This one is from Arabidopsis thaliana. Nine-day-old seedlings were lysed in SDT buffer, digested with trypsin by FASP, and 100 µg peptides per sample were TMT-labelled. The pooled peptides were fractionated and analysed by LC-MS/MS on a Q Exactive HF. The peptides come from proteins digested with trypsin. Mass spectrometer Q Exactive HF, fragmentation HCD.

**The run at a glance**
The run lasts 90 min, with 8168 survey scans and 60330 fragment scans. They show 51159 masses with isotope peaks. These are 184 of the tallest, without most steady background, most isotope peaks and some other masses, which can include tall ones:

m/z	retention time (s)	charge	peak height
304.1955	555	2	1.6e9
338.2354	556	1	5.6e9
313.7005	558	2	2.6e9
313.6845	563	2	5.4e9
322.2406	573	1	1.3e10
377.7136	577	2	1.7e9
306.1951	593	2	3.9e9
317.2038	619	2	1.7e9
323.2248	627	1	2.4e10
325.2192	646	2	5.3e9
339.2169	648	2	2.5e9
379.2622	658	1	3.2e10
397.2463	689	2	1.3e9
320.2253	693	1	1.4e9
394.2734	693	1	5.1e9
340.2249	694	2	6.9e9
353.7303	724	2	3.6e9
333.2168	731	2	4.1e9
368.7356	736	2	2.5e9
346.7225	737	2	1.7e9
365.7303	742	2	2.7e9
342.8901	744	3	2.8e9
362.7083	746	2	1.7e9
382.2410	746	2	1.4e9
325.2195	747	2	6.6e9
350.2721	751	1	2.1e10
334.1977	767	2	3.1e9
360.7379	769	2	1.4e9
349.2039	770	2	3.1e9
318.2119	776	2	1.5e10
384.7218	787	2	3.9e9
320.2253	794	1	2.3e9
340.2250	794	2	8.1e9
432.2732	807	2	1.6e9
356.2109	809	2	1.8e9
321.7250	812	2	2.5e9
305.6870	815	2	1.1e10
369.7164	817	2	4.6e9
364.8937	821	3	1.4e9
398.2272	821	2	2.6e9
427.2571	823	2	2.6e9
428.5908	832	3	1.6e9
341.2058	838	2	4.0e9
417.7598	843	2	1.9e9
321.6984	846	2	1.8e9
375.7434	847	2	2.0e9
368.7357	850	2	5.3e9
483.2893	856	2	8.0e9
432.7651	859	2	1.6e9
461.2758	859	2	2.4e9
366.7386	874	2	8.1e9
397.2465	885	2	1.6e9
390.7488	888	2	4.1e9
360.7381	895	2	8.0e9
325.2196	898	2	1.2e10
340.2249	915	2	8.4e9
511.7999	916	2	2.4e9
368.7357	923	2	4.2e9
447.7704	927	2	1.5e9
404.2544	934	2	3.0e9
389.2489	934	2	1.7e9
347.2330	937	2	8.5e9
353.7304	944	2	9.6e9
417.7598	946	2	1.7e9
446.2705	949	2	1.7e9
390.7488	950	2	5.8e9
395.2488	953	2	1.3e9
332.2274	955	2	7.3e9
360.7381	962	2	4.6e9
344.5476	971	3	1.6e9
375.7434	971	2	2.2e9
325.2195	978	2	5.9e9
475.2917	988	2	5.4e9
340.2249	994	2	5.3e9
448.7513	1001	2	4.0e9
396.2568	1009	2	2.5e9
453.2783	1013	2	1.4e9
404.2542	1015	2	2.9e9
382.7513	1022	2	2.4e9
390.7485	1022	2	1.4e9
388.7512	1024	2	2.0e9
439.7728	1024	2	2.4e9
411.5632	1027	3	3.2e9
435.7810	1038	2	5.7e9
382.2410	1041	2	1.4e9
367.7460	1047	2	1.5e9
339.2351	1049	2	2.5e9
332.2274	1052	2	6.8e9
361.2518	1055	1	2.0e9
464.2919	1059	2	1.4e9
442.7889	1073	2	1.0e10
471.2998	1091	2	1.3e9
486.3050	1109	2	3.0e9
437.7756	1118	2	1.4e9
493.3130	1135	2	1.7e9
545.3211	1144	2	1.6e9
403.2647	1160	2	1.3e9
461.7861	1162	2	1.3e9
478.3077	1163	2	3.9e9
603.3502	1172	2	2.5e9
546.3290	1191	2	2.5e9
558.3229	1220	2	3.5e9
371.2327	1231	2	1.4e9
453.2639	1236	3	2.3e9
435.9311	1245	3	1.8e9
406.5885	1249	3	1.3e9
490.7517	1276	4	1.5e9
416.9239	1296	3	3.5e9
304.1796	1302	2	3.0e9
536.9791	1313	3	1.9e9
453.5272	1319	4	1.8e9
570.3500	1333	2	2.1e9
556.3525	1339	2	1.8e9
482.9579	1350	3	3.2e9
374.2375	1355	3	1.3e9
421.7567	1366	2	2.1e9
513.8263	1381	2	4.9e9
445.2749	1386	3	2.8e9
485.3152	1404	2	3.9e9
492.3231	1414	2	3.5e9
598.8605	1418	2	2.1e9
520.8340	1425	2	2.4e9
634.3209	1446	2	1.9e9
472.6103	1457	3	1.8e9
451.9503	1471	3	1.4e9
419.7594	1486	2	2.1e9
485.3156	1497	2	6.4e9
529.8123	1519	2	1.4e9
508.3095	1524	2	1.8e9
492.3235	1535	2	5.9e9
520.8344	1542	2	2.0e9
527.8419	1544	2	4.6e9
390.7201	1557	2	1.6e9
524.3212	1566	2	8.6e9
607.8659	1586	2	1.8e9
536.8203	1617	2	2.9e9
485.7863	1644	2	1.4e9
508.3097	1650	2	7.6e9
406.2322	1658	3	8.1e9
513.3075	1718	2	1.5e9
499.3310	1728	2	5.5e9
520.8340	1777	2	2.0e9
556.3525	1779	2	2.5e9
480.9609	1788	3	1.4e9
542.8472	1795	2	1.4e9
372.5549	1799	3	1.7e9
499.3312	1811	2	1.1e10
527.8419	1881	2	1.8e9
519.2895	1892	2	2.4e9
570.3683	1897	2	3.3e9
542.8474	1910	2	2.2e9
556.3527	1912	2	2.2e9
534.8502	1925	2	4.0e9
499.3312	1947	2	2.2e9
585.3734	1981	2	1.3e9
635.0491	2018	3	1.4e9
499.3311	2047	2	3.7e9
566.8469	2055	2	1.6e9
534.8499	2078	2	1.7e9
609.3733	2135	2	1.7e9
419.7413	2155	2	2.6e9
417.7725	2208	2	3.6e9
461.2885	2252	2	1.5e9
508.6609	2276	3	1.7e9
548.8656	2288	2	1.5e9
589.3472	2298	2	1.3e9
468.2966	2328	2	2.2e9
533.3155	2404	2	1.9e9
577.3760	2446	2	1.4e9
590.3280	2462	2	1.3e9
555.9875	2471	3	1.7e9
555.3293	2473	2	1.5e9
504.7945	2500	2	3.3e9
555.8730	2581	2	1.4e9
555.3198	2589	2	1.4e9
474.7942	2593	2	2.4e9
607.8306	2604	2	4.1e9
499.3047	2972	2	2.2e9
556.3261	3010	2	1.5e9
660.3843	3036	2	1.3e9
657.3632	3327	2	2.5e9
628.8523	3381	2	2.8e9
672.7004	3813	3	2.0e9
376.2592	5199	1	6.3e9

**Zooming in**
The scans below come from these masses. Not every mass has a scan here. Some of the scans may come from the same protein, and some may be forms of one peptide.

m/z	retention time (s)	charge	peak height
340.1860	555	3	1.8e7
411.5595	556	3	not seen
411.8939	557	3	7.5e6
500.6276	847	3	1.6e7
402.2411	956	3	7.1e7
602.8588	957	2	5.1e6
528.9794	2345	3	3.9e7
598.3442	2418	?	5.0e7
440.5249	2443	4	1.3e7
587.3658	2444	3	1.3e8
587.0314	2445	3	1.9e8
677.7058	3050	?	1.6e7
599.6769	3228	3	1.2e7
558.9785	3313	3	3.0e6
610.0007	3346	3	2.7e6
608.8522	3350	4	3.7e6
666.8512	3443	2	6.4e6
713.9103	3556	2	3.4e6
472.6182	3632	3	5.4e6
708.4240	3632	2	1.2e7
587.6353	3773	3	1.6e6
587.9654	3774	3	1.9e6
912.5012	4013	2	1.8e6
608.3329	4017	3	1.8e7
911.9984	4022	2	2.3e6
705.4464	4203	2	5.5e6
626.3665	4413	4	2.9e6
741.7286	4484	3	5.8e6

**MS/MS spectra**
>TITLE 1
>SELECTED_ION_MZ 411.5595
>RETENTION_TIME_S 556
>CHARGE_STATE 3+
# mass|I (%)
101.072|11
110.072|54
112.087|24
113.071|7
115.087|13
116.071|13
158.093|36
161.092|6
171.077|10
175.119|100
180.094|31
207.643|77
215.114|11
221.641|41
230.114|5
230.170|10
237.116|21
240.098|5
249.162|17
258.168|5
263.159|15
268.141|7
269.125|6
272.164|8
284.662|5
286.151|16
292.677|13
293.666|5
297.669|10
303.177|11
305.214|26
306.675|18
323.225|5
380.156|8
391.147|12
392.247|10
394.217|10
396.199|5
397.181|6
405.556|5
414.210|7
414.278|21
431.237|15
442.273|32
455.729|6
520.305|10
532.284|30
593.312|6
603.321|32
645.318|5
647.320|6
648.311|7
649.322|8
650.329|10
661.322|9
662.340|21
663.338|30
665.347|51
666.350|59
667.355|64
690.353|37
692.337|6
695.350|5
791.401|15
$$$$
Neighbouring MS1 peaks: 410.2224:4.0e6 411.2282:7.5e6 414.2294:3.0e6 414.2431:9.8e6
Likeliest peptide: [TMTpro]-HTSATQQR
Match probability: 99%
Source protein: Varicose-related protein (VCR, Q9LTT9)
Assignments: immonium Q = 101.072; immonium H = 110.072; immonium R-NH3 = 112.087; y1-NH3 = 158.093; y1 = 175.119; b1^2+ = 221.641; internal-TQ = 230.114; b2-H2O^2+ = 263.159; b2^2+ = 272.164; y2-NH3 = 286.151; y2 = 303.177; cleaved tag = 305.214; b3-H2O^2+ = 306.675; parent-H2O^3+ = 405.556; y3-NH3 = 414.210; a1 = 414.278; y3 = 431.237; b1 = 442.273; y4 = 532.284; y5 = 603.321; y6 = 690.353; y7 = 791.401

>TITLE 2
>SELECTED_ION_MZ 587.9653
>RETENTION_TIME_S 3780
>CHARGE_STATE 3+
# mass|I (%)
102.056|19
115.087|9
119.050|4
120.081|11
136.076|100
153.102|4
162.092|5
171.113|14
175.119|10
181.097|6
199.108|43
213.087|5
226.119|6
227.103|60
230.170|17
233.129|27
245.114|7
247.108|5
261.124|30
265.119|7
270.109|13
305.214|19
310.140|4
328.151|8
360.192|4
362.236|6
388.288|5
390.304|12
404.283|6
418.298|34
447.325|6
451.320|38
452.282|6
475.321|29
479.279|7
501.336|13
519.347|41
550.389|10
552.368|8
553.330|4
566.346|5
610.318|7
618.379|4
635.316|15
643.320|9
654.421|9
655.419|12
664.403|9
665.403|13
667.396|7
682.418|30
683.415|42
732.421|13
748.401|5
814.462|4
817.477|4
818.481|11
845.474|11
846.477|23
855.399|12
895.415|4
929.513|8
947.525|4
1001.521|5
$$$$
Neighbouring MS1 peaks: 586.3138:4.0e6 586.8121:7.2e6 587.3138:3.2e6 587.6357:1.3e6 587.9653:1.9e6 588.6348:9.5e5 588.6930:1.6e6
Likeliest peptide: [TMTpro]-SSMESSVIPSFER isolated at M+2
Match probability: 45%
Next best: [TMTpro]-FTEPQPDYSAFR - 5%; something else - 50%
Source protein: Varicose-related protein (VCR, Q9LTT9), if the peptide is right
Assignments (best match): immonium E = 102.056; immonium F = 120.081; y1 = 175.119; y3^2+ = 226.119; y4-NH3^2+ = 261.124; cleaved tag = 305.214; b2 = 479.279; b3 = 610.318; y5 = 635.316; y6 = 748.401; b6-H2O = 895.415

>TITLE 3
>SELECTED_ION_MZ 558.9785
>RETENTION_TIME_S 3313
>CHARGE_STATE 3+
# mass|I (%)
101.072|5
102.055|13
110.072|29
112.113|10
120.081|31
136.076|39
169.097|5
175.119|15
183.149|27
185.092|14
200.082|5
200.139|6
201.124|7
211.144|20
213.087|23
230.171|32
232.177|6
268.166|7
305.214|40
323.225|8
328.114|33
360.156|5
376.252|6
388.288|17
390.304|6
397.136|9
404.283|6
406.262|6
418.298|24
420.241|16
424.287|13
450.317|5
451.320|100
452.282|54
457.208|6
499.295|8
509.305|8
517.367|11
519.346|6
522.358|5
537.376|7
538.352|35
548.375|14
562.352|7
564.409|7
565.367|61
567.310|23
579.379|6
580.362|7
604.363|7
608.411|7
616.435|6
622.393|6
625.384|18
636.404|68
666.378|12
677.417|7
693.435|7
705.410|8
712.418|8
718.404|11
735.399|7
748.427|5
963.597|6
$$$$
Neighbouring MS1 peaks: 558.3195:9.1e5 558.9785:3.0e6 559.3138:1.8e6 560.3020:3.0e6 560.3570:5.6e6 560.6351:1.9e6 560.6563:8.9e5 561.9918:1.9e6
Likeliest peptide: [TMTpro]-FLAPDDSSSK[TMTpro]
Match probability: 99%
Source protein: Probable pectate lyase 22 (At5g63180, Q93Z25)
Assignments: immonium F = 120.081; cleaved tag = 305.214; internal-PDD = 328.114; a1 = 424.287; y1 = 451.320; b1 = 452.282; a2 = 537.376; y2 = 538.352; b2 = 565.367; a3 = 608.411; y3 = 625.384; b3 = 636.404; y4 = 712.418

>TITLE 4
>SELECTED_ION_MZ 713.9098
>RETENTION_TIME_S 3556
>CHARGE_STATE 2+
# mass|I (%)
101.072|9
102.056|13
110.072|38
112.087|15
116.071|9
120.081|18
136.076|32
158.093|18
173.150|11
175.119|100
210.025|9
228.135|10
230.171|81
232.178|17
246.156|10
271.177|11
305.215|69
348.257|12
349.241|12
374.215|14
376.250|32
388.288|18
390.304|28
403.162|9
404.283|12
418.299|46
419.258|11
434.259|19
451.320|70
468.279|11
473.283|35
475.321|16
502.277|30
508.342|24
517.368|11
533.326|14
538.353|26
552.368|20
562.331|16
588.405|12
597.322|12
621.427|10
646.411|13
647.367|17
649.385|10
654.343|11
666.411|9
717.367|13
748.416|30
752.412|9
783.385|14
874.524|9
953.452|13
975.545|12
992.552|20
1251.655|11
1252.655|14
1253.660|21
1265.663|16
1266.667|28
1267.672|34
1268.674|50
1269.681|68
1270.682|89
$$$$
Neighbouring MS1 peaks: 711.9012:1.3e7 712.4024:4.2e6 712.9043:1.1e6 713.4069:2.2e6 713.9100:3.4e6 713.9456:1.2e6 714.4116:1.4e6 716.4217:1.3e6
Likeliest peptide: [TMTpro]-AWLEDGK[TMTpro]
Match probability: 85%
Next best: something else - 15%
Source protein: Obg-like ATPase 1 (YchF1, Q9SA73)
Assignments: immonium E = 102.056; cleaved tag = 305.215; a1 = 348.257; b1 = 376.250; y1 = 451.320; y2 = 508.342; b2 = 562.331; y4 = 752.412

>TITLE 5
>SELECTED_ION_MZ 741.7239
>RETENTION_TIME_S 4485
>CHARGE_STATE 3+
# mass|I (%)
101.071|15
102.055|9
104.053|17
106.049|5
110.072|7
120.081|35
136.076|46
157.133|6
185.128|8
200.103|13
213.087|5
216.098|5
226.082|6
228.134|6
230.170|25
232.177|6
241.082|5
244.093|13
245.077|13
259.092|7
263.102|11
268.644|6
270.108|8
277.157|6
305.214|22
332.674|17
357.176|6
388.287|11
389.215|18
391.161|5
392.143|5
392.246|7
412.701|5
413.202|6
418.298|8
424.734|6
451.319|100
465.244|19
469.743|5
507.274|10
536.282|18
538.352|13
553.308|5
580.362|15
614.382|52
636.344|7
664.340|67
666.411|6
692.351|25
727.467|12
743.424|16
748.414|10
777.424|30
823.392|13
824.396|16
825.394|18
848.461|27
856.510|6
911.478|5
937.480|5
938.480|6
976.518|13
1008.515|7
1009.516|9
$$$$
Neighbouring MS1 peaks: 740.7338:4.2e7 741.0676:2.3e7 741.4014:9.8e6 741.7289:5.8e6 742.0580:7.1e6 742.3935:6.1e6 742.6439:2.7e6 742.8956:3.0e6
Likeliest peptide: [TMTpro]-C[Carbamidomethyl]AQLAQFDEELYK[TMTpro]
Match probability: 99%
Source protein: Serine--tRNA ligase, cytoplasmic (At5g27470, Q39230)
Assignments: immonium Q = 101.071; immonium E = 102.055; immonium F = 120.081; immonium Y = 136.076; internal-LA-CO = 157.133; internal-LA = 185.128; internal-AQ = 200.103; internal-EE-H2O = 241.082; internal-DE = 245.077; internal-EE = 259.092; internal-FD = 263.102; cleaved tag = 305.214; internal-QFD = 391.161; internal-FDE = 392.143; y1 = 451.319; b1 = 465.244; b2 = 536.282; y2 = 614.382; a3 = 636.344; b3 = 664.340; y3 = 727.467; b4 = 777.424; b5 = 848.461; y4 = 856.510; b6 = 976.518

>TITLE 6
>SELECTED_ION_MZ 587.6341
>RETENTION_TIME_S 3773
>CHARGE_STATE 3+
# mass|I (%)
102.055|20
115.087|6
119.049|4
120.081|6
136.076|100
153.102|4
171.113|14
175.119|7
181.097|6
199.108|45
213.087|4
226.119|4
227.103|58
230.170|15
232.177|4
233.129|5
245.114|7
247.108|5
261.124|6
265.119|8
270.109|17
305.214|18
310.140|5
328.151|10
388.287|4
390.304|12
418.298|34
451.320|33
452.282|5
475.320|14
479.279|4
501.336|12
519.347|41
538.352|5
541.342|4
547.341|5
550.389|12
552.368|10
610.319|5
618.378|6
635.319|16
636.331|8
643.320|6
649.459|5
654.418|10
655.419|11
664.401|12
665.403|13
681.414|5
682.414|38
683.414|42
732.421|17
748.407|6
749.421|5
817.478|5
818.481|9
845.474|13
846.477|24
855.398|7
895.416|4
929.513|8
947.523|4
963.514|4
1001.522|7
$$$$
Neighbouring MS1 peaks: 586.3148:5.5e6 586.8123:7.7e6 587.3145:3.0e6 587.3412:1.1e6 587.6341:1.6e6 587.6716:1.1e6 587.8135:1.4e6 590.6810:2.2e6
Likeliest peptide: [TMTpro]-SSMESSVIPSFER isolated at M+1
Match probability: 40%
Next best: something else - 60%
Source protein: Varicose-related protein (VCR, Q9LTT9), if the peptide is right
Assignments: immonium E = 102.055; immonium F = 120.081; y1 = 175.119; y3^2+ = 226.119; y4-NH3^2+ = 261.124; cleaved tag = 305.214; b2 = 479.279; b3 = 610.319; y5 = 635.319; b6-H2O = 895.416

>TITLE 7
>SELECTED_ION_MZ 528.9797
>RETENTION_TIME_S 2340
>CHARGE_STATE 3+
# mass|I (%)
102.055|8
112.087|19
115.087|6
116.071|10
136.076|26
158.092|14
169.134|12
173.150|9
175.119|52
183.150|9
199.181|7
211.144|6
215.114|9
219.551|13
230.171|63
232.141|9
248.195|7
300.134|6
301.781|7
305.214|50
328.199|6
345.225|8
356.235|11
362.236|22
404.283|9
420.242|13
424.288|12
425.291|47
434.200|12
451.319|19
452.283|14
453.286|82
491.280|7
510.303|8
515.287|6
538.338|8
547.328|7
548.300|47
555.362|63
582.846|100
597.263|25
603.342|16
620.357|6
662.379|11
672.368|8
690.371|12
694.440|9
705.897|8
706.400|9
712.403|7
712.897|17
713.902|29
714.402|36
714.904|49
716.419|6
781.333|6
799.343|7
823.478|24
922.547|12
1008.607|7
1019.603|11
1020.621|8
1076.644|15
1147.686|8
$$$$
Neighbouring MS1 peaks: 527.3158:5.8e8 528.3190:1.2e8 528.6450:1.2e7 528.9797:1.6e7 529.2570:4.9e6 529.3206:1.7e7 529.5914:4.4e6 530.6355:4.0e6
Likeliest peptide: [TMTpro]-DAGPVERPILGR isolated at M+1
Match probability: 99%
Source protein: Obg-like ATPase 1 (YchF1, Q9SA73)
Assignments: immonium E = 102.055; immonium R-NH3 = 112.087; y1-NH3 = 158.092; y1 = 175.119; y2-NH3 = 215.114; y2 = 232.141; cleaved tag = 305.214; y3-NH3 = 328.199; y3 = 345.225; y6^2+ = 356.235; b1 = 420.242; b2 = 491.280; y9-NH3^2+ = 510.303; b7^2+ = 515.287; y5-NH3 = 538.338; y10^2+ = 547.328; b3 = 548.300; y5 = 555.362; y11^2+ = 582.846; b9^2+ = 620.357; y6-NH3 = 694.440; y7-NH3 = 823.478; y8-NH3 = 922.547; y9-NH3 = 1019.603

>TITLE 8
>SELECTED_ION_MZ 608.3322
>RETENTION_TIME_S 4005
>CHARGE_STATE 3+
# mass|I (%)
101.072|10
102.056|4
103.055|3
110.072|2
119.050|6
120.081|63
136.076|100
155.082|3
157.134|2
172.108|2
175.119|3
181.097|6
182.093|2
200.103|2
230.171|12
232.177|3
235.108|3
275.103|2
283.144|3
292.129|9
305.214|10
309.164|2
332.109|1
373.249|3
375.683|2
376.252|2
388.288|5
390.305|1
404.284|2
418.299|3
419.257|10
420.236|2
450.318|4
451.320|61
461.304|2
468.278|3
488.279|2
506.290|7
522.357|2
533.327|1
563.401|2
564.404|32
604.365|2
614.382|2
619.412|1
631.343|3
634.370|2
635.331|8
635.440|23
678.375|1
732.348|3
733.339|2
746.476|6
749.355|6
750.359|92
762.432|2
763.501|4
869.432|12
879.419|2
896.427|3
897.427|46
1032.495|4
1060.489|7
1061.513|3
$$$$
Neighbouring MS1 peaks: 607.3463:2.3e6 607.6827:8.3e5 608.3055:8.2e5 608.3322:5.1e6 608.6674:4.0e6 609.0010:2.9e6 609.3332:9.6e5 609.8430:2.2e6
Likeliest peptide: [TMTpro]-NSEDFYQALK[TMTpro]
Match probability: 99%
Source protein: Serine--tRNA ligase, cytoplasmic (At5g27470, Q39230)
Assignments: immonium Q = 101.072; immonium E = 102.056; immonium F = 120.081; immonium Y = 136.076; internal-QA-CO = 172.108; internal-QA = 200.103; internal-YQ = 292.129; cleaved tag = 305.214; internal-SED = 332.109; b1 = 419.257; y1 = 451.320; b2-H2O = 488.279; b2 = 506.290; y2 = 564.404; b3 = 635.331; y3 = 635.440; b4-H2O = 732.348; b4-NH3 = 733.339; y4-NH3 = 746.476; b4 = 750.359; y4 = 763.501; a5 = 869.432; b5-H2O = 879.419; b5 = 897.427; a6 = 1032.495; b6 = 1060.489

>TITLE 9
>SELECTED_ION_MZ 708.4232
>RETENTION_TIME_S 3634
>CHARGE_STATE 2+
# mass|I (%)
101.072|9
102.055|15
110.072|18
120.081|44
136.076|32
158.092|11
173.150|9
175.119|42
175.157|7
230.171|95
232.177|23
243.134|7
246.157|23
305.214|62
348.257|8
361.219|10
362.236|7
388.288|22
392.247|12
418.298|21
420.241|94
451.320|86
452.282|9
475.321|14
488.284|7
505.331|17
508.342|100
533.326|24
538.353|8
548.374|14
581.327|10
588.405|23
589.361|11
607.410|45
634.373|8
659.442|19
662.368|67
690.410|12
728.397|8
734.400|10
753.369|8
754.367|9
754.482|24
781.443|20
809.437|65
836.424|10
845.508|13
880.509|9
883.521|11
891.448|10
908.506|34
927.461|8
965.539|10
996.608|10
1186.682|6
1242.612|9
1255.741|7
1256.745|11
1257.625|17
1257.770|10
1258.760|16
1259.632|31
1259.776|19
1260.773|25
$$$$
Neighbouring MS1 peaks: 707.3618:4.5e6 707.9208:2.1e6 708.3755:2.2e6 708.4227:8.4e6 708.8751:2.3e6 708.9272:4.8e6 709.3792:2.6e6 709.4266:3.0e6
Likeliest peptide: [TMTpro]-DIEFVGK[TMTpro]
Match probability: 99%
Source protein: Obg-like ATPase 1 (YchF1, Q9SA73)
Assignments: immonium E = 102.055; immonium F = 120.081; internal-IE = 243.134; cleaved tag = 305.214; a1 = 392.247; b1 = 420.241; y1 = 451.320; a2 = 505.331; y2 = 508.342; b2 = 533.326; y3 = 607.410; a3 = 634.373; b3 = 662.368; y4 = 754.482; a4 = 781.443; b4 = 809.437; a5 = 880.509; y5 = 883.521; b5 = 908.506; y6 = 996.608

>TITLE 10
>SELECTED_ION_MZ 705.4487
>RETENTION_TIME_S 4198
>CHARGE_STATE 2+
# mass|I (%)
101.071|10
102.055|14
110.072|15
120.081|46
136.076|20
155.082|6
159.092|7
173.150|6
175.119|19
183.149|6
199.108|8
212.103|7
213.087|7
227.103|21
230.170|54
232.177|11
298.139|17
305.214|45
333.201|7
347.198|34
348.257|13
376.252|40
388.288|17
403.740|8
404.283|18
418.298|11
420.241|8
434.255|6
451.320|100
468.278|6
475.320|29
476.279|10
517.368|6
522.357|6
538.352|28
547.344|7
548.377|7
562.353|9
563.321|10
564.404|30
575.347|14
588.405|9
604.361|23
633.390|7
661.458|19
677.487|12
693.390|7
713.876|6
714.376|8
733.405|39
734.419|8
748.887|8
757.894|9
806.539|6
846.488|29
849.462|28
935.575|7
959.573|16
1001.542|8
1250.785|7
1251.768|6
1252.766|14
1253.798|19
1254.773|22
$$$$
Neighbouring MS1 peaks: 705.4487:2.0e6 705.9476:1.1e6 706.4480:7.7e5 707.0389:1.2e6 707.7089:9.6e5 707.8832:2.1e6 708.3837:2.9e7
Likeliest peptide: [TMTpro]-AVEEILK[TMTpro]
Match probability: 75%
Next best: [TMTpro]-AVEELLK[TMTpro] - 10%; something else - 15%
Source protein: hypothetical protein (AT9943_LOCUS10871, A0A7G2EI14)
Assignments (best match): immonium E = 102.055; cleaved tag = 305.214; a1 = 348.257; b1 = 376.252; y1 = 451.320; b2 = 475.320; y2 = 564.404; b3 = 604.361; y3 = 677.487; b4 = 733.405; b5 = 846.488; y5 = 935.575; b6 = 959.573

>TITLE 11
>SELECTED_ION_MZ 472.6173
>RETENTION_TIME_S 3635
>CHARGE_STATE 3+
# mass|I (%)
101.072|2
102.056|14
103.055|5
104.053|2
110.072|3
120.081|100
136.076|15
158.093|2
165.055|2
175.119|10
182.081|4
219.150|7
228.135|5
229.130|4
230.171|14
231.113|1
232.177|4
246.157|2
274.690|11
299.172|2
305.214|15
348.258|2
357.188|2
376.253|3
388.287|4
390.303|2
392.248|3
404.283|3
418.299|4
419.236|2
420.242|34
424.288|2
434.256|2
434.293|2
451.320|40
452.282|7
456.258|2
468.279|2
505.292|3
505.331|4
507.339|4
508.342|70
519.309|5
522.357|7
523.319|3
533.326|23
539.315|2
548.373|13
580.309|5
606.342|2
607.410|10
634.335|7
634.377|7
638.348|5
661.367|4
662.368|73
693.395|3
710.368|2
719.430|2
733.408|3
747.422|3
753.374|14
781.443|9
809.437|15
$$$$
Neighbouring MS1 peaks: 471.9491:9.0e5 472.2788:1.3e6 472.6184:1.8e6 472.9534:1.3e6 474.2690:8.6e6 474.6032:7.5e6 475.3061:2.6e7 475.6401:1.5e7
The same neutral mass as scan 9, at another charge and at about the same time. Shared peaks include scan 9's b1, b2, b3, b4, y1, y2 and y3.
Likeliest peptide: [TMTpro]-DIEFVGK[TMTpro]
Match probability: 98%
Source protein: Obg-like ATPase 1 (YchF1, Q9SA73)
Assignments: immonium E = 102.056; immonium F = 120.081; cleaved tag = 305.214; a1 = 392.248; b1 = 420.242; y1-NH3 = 434.293; y1 = 451.320; a2 = 505.331; y2 = 508.342; b2 = 533.326; y3 = 607.410; a3 = 634.377; b3 = 662.368; a4 = 781.443; b4 = 809.437

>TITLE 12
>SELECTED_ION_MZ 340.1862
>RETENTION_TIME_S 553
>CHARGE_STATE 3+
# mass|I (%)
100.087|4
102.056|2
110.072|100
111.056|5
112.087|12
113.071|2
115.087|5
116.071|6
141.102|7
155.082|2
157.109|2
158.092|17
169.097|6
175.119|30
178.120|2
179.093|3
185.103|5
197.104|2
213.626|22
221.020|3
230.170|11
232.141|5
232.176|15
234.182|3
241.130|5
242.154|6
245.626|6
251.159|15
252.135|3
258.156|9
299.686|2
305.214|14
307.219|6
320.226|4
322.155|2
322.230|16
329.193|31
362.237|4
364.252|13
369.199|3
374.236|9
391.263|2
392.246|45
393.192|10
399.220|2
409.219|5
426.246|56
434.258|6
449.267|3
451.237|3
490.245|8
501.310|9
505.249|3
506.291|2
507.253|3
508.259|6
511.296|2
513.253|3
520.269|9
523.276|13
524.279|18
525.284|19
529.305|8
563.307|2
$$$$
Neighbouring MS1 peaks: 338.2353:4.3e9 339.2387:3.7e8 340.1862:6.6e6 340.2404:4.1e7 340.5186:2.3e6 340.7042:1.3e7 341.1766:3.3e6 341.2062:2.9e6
Likeliest peptide: [TMTpro]-EAGSHGR isolated at M+1
Match probability: 45%
Next best: something else - 55%
Source protein: Serine--tRNA ligase, cytoplasmic (At5g27470, Q39230), if the peptide is right
Assignments: immonium E = 102.056; immonium H = 110.072; immonium R-NH3 = 112.087; y1-H2O = 157.109; y1-NH3 = 158.092; y1 = 175.119; y3^2+ = 185.103; y2 = 232.141; cleaved tag = 305.214; y3 = 369.199; b1 = 434.258; y5 = 513.253

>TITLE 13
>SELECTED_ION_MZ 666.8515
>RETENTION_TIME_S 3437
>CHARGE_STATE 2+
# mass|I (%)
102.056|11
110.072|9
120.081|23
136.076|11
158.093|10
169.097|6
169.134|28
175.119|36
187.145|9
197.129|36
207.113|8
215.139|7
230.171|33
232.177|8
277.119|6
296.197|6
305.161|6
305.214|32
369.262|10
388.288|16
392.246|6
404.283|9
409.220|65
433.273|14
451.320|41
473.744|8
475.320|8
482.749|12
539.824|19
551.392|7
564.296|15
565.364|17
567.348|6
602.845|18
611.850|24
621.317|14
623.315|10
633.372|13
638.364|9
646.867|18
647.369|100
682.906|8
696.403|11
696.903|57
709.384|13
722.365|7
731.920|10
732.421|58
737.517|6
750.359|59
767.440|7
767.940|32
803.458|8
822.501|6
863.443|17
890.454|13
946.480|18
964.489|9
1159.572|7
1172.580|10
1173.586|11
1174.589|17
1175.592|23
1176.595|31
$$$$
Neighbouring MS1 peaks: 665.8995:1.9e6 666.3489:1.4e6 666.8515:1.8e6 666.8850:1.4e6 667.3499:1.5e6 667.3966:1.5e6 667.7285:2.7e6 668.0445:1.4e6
Likeliest peptide: unknown

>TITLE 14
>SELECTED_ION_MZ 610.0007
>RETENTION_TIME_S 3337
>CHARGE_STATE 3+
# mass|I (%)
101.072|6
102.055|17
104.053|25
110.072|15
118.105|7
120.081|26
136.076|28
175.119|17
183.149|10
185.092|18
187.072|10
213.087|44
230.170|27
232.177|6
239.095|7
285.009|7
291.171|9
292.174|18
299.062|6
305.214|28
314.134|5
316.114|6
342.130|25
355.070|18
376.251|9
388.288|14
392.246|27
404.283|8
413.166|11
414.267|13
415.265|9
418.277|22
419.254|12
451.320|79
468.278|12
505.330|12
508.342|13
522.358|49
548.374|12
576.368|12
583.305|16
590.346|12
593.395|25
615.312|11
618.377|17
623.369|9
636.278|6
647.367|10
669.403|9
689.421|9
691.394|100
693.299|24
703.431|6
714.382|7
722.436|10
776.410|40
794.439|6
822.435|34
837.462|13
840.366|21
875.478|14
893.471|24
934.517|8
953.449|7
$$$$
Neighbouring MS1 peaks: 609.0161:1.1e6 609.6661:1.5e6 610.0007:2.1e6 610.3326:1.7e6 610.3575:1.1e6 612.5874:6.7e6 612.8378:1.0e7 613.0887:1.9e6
Likeliest peptide: [TMTpro]-SLADMAPDEAAK[TMTpro] isolated at M+1
Match probability: 99%
Source protein: Obg-like ATPase 1 (YchF1, Q9SA73)
Assignments: immonium E = 102.055; immonium M = 104.053; cleaved tag = 305.214; internal-DEA = 316.114; internal-PDE = 342.130; b1 = 392.246; internal-APDE = 413.166; y1 = 451.320; b2 = 505.330; y2 = 522.358; a3 = 548.374; b3 = 576.368; y3 = 593.395; b4 = 691.394; y4 = 722.436; a5 = 794.439; b5 = 822.435; y5 = 837.462; b6 = 893.471; y6 = 934.517

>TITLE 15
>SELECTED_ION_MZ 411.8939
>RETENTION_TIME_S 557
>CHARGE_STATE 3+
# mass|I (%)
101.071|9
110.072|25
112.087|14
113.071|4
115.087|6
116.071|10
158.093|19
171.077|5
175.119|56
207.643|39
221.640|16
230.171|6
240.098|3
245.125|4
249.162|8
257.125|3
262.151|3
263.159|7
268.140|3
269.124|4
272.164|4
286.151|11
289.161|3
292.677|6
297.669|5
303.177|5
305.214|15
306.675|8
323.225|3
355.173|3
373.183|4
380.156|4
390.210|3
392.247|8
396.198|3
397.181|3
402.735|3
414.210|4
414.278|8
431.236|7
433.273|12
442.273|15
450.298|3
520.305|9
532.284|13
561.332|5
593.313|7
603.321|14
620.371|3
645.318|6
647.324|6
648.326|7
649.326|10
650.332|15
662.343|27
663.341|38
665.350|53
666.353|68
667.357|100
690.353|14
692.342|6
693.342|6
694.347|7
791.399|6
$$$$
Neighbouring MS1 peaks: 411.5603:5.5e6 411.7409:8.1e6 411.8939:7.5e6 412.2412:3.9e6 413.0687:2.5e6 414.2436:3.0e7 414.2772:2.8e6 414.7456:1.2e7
Likeliest peptide: [TMTpro]-HTSATQQR isolated at M+1
Match probability: 99%
Source protein: Varicose-related protein (VCR, Q9LTT9)
Assignments: immonium Q = 101.071; immonium H = 110.072; immonium R-NH3 = 112.087; y1-NH3 = 158.093; y1 = 175.119; b1^2+ = 221.640; b2-H2O^2+ = 263.159; b2^2+ = 272.164; y2-NH3 = 286.151; y2 = 303.177; cleaved tag = 305.214; b3-H2O^2+ = 306.675; y3-NH3 = 414.210; a1 = 414.278; y3 = 431.236; b1 = 442.273; y4 = 532.284; y5 = 603.321; y6 = 690.353; y7 = 791.399

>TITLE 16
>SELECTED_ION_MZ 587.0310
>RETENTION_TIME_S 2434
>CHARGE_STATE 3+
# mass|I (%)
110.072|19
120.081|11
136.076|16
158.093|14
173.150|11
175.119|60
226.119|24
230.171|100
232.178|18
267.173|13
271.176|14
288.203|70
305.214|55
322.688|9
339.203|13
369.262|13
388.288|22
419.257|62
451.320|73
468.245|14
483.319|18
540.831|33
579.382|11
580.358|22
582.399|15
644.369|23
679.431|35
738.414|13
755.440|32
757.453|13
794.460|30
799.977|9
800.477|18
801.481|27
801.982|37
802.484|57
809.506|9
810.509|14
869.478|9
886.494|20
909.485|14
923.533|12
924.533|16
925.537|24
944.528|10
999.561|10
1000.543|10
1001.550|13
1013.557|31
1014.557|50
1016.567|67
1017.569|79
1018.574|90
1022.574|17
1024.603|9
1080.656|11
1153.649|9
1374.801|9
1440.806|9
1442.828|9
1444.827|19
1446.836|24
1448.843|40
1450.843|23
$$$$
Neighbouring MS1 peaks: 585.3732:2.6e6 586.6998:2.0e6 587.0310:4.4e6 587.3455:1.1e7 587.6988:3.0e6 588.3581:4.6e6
Likeliest peptide: [TMTpro]-K[TMTpro]IDDVEK[TMTpro]
Match probability: 99%
Source protein: Obg-like ATPase 1 (YchF1, Q9SA73)
Assignments: cleaved tag = 305.214; b1^2+ = 369.262; y1 = 451.320; b3^2+ = 483.319; b4^2+ = 540.831; y2 = 580.358; y3 = 679.431; y4 = 794.460; y5 = 909.485; y6 = 1022.574; b4 = 1080.656

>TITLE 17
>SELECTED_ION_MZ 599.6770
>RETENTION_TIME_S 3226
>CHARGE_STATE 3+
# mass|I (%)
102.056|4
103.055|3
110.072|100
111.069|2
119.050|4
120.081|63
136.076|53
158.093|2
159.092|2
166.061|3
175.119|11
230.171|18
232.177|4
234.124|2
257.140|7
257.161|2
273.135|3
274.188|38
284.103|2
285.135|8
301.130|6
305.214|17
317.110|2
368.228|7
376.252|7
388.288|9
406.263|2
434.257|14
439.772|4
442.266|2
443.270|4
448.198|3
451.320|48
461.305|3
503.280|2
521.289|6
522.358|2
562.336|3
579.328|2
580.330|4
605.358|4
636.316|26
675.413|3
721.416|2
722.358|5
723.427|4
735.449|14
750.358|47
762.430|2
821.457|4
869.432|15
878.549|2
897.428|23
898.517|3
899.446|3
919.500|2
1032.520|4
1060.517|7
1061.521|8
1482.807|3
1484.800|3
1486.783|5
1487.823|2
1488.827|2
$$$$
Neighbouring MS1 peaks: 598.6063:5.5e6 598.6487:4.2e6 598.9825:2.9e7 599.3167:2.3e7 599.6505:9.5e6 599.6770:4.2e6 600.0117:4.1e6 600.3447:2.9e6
Compared with scan 4, the neutral mass is about 370.20 Da heavier. The peaks in common include scan 4's b1 and b2. Moved by the same mass: that scan's y2 to 878.549 (y5 here).
Likeliest peptide: [TMTpro]-AWLEDGK[TMTpro]DVR
Match probability: 90%
Source protein: Obg-like ATPase 1 (YchF1, Q9SA73)
Assignments: immonium E = 102.056; y1-NH3 = 158.093; immonium W = 159.092; y1 = 175.119; y2-NH3 = 257.161; y2 = 274.188; cleaved tag = 305.214; b1 = 376.252; y5^2+ = 439.772; b2 = 562.336; b3 = 675.413; b8^2+ = 762.430; y5 = 878.549; b5 = 919.500
Probable second peptide in the scan: [TMTpro]-ESDNFYHFK[TMTpro] (3+, m/z 598.98): y1 = 451.320; b2 = 521.289; b3 = 636.316; y3 = 735.449; b4 = 750.358; b5 = 897.428; y4 = 898.517

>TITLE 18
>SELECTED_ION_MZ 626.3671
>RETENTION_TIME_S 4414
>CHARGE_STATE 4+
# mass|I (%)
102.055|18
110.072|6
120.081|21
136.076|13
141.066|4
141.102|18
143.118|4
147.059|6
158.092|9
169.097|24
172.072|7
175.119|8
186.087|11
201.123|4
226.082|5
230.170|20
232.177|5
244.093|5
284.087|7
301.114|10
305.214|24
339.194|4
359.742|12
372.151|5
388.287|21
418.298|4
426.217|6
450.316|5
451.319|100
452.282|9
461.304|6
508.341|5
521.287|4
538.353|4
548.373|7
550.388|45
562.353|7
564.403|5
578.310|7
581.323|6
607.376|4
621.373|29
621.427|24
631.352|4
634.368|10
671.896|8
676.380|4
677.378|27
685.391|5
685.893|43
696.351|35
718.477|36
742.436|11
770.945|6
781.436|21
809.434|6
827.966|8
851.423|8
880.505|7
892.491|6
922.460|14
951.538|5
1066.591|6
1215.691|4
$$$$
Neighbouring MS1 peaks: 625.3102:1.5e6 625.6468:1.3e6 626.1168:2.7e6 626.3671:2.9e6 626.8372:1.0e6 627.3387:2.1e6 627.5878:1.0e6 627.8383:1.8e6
Likeliest peptide: [TMTpro]-FEDLK[TMTpro]ELGNEPAVK[TMTpro] isolated at M+1
Match probability: 99%
Source protein: Obg-like ATPase 1 (YchF1, Q9SA73)
Assignments: immonium E = 102.055; immonium F = 120.081; internal-PA-CO = 141.102; internal-PA = 169.097; internal-GN = 172.072; internal-NE-H2O = 226.082; internal-NE = 244.093; internal-GNE = 301.114; cleaved tag = 305.214; y4^2+ = 359.742; y1 = 451.319; b1 = 452.282; y2 = 550.388; internal-K[TMTpro]E = 562.353; b2 = 581.323; b5^2+ = 621.373; y3 = 621.427; b6-NH3^2+ = 677.378; b6^2+ = 685.893; b3 = 696.351; y4 = 718.477; b7^2+ = 742.436; b8^2+ = 770.945; a4 = 781.436; b4 = 809.434; b9^2+ = 827.966; b10^2+ = 892.491

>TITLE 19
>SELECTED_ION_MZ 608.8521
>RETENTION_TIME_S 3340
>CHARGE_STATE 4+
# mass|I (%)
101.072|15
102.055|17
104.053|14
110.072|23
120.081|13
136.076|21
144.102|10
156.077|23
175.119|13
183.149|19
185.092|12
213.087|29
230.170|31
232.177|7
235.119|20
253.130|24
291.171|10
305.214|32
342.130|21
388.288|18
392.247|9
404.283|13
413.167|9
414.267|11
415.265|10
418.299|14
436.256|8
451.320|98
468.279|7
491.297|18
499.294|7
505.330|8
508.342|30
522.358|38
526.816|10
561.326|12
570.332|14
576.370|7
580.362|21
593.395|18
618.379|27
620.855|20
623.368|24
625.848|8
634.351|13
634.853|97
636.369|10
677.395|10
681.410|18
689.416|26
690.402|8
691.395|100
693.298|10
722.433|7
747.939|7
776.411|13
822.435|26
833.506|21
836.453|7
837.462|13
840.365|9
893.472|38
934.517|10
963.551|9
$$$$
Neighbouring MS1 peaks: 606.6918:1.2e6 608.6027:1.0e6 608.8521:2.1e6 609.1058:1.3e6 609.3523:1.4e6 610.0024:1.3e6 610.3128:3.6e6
Likeliest peptide: [TMTpro]-K[TMTpro]EDASEIIQQTEK[TMTpro] isolated at M+1
Match probability: 95%
Source protein: Serine--tRNA ligase, cytoplasmic (At5g27470, Q39230)
Assignments: immonium Q = 101.072; immonium E = 102.055; cleaved tag = 305.214; y1 = 451.320; b3^2+ = 491.297; b4^2+ = 526.816; b5-H2O^2+ = 561.326; b5^2+ = 570.332; y2 = 580.362; b6-H2O^2+ = 625.848; b6^2+ = 634.853; y3 = 681.410; b7^2+ = 691.395; b8^2+ = 747.939

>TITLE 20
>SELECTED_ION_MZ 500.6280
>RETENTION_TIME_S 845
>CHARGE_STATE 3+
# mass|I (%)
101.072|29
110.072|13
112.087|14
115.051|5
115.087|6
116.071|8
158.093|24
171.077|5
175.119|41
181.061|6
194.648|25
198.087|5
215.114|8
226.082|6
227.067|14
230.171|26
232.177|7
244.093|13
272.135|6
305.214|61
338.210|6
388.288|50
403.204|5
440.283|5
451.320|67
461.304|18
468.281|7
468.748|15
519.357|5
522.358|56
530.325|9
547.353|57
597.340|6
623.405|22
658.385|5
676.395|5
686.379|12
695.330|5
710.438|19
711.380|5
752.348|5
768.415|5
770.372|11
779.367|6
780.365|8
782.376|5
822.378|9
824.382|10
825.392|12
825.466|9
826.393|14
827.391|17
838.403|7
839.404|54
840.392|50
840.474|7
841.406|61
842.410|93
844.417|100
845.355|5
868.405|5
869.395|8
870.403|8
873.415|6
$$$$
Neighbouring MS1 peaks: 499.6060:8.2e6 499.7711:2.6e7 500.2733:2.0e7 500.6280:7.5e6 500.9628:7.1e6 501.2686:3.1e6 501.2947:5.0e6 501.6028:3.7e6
Likeliest peptide: NK[TMTpro]QDSTAK[TMTpro]
Match probability: 99%
Source protein: Serine--tRNA ligase, cytoplasmic (At5g27470, Q39230)
Assignments: immonium Q = 101.072; cleaved tag = 305.214; b3^2+ = 338.210; y1 = 451.320; y6-NH3^2+ = 468.748; a2 = 519.357; y2 = 522.358; b2-NH3 = 530.325; b2 = 547.353; y3 = 623.405; b3-NH3 = 658.385; internal-K[TMTpro]QD = 676.395; y4 = 710.438; y5 = 825.466

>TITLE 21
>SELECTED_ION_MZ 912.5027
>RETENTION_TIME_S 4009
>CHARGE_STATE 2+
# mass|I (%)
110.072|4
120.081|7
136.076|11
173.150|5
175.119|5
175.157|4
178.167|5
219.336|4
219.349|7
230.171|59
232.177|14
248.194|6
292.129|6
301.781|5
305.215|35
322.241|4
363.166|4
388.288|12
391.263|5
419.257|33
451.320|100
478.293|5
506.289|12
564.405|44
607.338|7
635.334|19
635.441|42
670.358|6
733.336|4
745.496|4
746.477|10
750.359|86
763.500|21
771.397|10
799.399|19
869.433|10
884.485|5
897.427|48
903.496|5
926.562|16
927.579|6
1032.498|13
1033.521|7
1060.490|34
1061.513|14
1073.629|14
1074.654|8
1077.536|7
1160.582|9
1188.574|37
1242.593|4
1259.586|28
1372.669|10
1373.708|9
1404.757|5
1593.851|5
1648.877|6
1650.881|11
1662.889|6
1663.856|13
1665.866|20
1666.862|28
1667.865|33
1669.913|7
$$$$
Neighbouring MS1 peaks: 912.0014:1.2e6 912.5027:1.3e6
Likeliest peptide: [TMTpro]-NSEDFYQALK[TMTpro] isolated at M+1
Match probability: 99%
Source protein: Serine--tRNA ligase, cytoplasmic (At5g27470, Q39230)
Assignments: immonium F = 120.081; immonium Y = 136.076; internal-YQ = 292.129; cleaved tag = 305.215; internal-YQA = 363.166; a1 = 391.263; b1 = 419.257; y1 = 451.320; a2 = 478.293; b2 = 506.289; y2 = 564.405; a3 = 607.338; b3 = 635.334; y3 = 635.441; b4-NH3 = 733.336; y4-NH3 = 746.477; b4 = 750.359; y4 = 763.500; a5 = 869.433; b5 = 897.427; y5 = 926.562; a6 = 1032.498; b6 = 1060.490; y6 = 1073.629; b8 = 1259.586; b9 = 1372.669

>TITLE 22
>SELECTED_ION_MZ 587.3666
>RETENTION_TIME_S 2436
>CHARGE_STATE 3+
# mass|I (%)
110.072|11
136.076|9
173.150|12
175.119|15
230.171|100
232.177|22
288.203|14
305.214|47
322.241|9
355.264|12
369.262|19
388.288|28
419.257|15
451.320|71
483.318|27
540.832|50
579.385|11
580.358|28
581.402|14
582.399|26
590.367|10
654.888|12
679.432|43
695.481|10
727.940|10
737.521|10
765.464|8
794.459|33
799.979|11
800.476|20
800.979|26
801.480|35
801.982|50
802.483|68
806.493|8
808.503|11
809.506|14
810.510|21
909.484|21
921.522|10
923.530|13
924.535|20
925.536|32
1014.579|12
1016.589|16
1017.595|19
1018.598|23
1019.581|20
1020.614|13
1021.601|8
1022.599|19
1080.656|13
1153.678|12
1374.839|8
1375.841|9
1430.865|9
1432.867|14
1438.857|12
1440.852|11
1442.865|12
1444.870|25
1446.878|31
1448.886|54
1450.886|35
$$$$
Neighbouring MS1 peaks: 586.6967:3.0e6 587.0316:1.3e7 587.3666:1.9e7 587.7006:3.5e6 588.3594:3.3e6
Likeliest peptide: [TMTpro]-K[TMTpro]IDDVEK[TMTpro] isolated at M+1
Match probability: 99%
Source protein: Obg-like ATPase 1 (YchF1, Q9SA73)
Assignments: cleaved tag = 305.214; b1^2+ = 369.262; y1 = 451.320; b3^2+ = 483.318; b4^2+ = 540.832; y2 = 580.358; b5^2+ = 590.367; b6^2+ = 654.888; y3 = 679.432; b1 = 737.521; y4 = 794.459; y5 = 909.484; b4 = 1080.656

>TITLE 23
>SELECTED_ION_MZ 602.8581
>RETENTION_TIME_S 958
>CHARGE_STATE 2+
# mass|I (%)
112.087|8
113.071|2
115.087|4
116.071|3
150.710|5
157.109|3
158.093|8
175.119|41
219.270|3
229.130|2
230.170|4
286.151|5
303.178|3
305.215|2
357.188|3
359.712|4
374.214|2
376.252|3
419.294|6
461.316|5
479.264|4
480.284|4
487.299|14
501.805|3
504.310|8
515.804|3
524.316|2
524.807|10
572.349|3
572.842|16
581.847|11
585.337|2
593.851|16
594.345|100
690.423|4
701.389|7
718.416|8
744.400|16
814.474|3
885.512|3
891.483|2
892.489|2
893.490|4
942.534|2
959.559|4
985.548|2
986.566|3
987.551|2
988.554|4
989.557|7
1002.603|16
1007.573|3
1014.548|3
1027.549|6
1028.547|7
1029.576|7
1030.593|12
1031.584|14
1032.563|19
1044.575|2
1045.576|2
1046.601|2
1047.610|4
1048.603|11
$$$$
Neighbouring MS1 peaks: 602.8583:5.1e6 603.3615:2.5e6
Likeliest peptide: [TMTpro]-RGAEIAGAR
Match probability: 99%
Source protein: Serine--tRNA ligase, cytoplasmic (At5g27470, Q39230)
Assignments: immonium R-NH3 = 112.087; y1-H2O = 157.109; y1-NH3 = 158.093; y1 = 175.119; y2-NH3 = 229.130; y3-NH3 = 286.151; y3 = 303.178; cleaved tag = 305.215; y4-NH3 = 357.188; b4^2+ = 359.712; y4 = 374.214; b1 = 461.316; b7^2+ = 480.284; y5 = 487.299; b8^2+ = 515.804; b3-NH3 = 572.349; parent-H2O^2+ = 593.851; parent-NH3^2+ = 594.345; a4 = 690.423; b4-NH3 = 701.389; b4 = 718.416; y8 = 744.400; b5-NH3 = 814.474; b6-NH3 = 885.512; b7-NH3 = 942.534; b7 = 959.559; a8 = 1002.603; b8 = 1030.593

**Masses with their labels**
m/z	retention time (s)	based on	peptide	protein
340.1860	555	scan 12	[TMTpro]-EAGSHGR isolated at M+1 (only a guess)	At5g27470, if the peptide is right
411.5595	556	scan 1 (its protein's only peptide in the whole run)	[TMTpro]-HTSATQQR	VCR (rests on one peptide)
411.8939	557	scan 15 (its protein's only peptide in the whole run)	[TMTpro]-HTSATQQR isolated at M+1	VCR (rests on one peptide)
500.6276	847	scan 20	NK[TMTpro]QDSTAK[TMTpro]	At5g27470
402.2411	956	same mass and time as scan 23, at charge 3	[TMTpro]-RGAEIAGAR	At5g27470
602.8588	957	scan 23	[TMTpro]-RGAEIAGAR	At5g27470
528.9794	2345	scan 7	[TMTpro]-DAGPVERPILGR isolated at M+1	YchF1
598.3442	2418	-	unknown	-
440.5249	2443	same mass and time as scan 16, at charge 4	[TMTpro]-K[TMTpro]IDDVEK[TMTpro]	YchF1
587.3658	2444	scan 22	[TMTpro]-K[TMTpro]IDDVEK[TMTpro] isolated at M+1	YchF1
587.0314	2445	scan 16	[TMTpro]-K[TMTpro]IDDVEK[TMTpro]	YchF1
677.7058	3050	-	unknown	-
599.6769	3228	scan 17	[TMTpro]-AWLEDGK[TMTpro]DVR	YchF1
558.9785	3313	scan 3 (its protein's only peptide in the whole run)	[TMTpro]-FLAPDDSSSK[TMTpro]	At5g63180 (rests on one peptide)
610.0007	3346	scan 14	[TMTpro]-SLADMAPDEAAK[TMTpro] isolated at M+1	YchF1
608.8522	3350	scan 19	[TMTpro]-K[TMTpro]EDASEIIQQTEK[TMTpro] isolated at M+1	At5g27470
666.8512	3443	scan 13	unknown	-
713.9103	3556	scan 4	[TMTpro]-AWLEDGK[TMTpro]	YchF1
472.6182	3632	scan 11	[TMTpro]-DIEFVGK[TMTpro]	YchF1
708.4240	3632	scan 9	[TMTpro]-DIEFVGK[TMTpro]	YchF1
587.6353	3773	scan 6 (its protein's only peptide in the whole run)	[TMTpro]-SSMESSVIPSFER isolated at M+1 (only a guess)	VCR, if the peptide is right (rests on one peptide)
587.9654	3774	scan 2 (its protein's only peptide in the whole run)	[TMTpro]-SSMESSVIPSFER isolated at M+2 (only a guess)	VCR, if the peptide is right (rests on one peptide)
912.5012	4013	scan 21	[TMTpro]-NSEDFYQALK[TMTpro] isolated at M+1	At5g27470
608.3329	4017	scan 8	[TMTpro]-NSEDFYQALK[TMTpro]	At5g27470
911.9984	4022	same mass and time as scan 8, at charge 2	[TMTpro]-NSEDFYQALK[TMTpro]	At5g27470
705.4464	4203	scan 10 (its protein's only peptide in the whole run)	[TMTpro]-AVEEILK[TMTpro] (I or L uncertain)	hypothetical protein (A0A7G2EI14) (rests on one peptide)
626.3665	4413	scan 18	[TMTpro]-FEDLK[TMTpro]ELGNEPAVK[TMTpro] isolated at M+1	YchF1
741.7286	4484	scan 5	[TMTpro]-C[Carbamidomethyl]AQLAQFDEELYK[TMTpro]	At5g27470

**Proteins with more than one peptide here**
- Scans 4, 7, 9, 11, 14, 16, 17, 18 and 22: 7 peptides of Obg-like ATPase 1 (YchF1, Q9SA73). These scans cover residues 9-20, 158-171, 193-202, 269-280 and 349-362 of its 394 residues.
- Scans 5, 8, 19, 20, 21 and 23: 5 peptides of Serine--tRNA ligase, cytoplasmic (At5g27470, Q39230). These scans cover residues 70-90, 160-168, 213-225 and 314-323 of its 451 residues. Scan 12 may belong here too.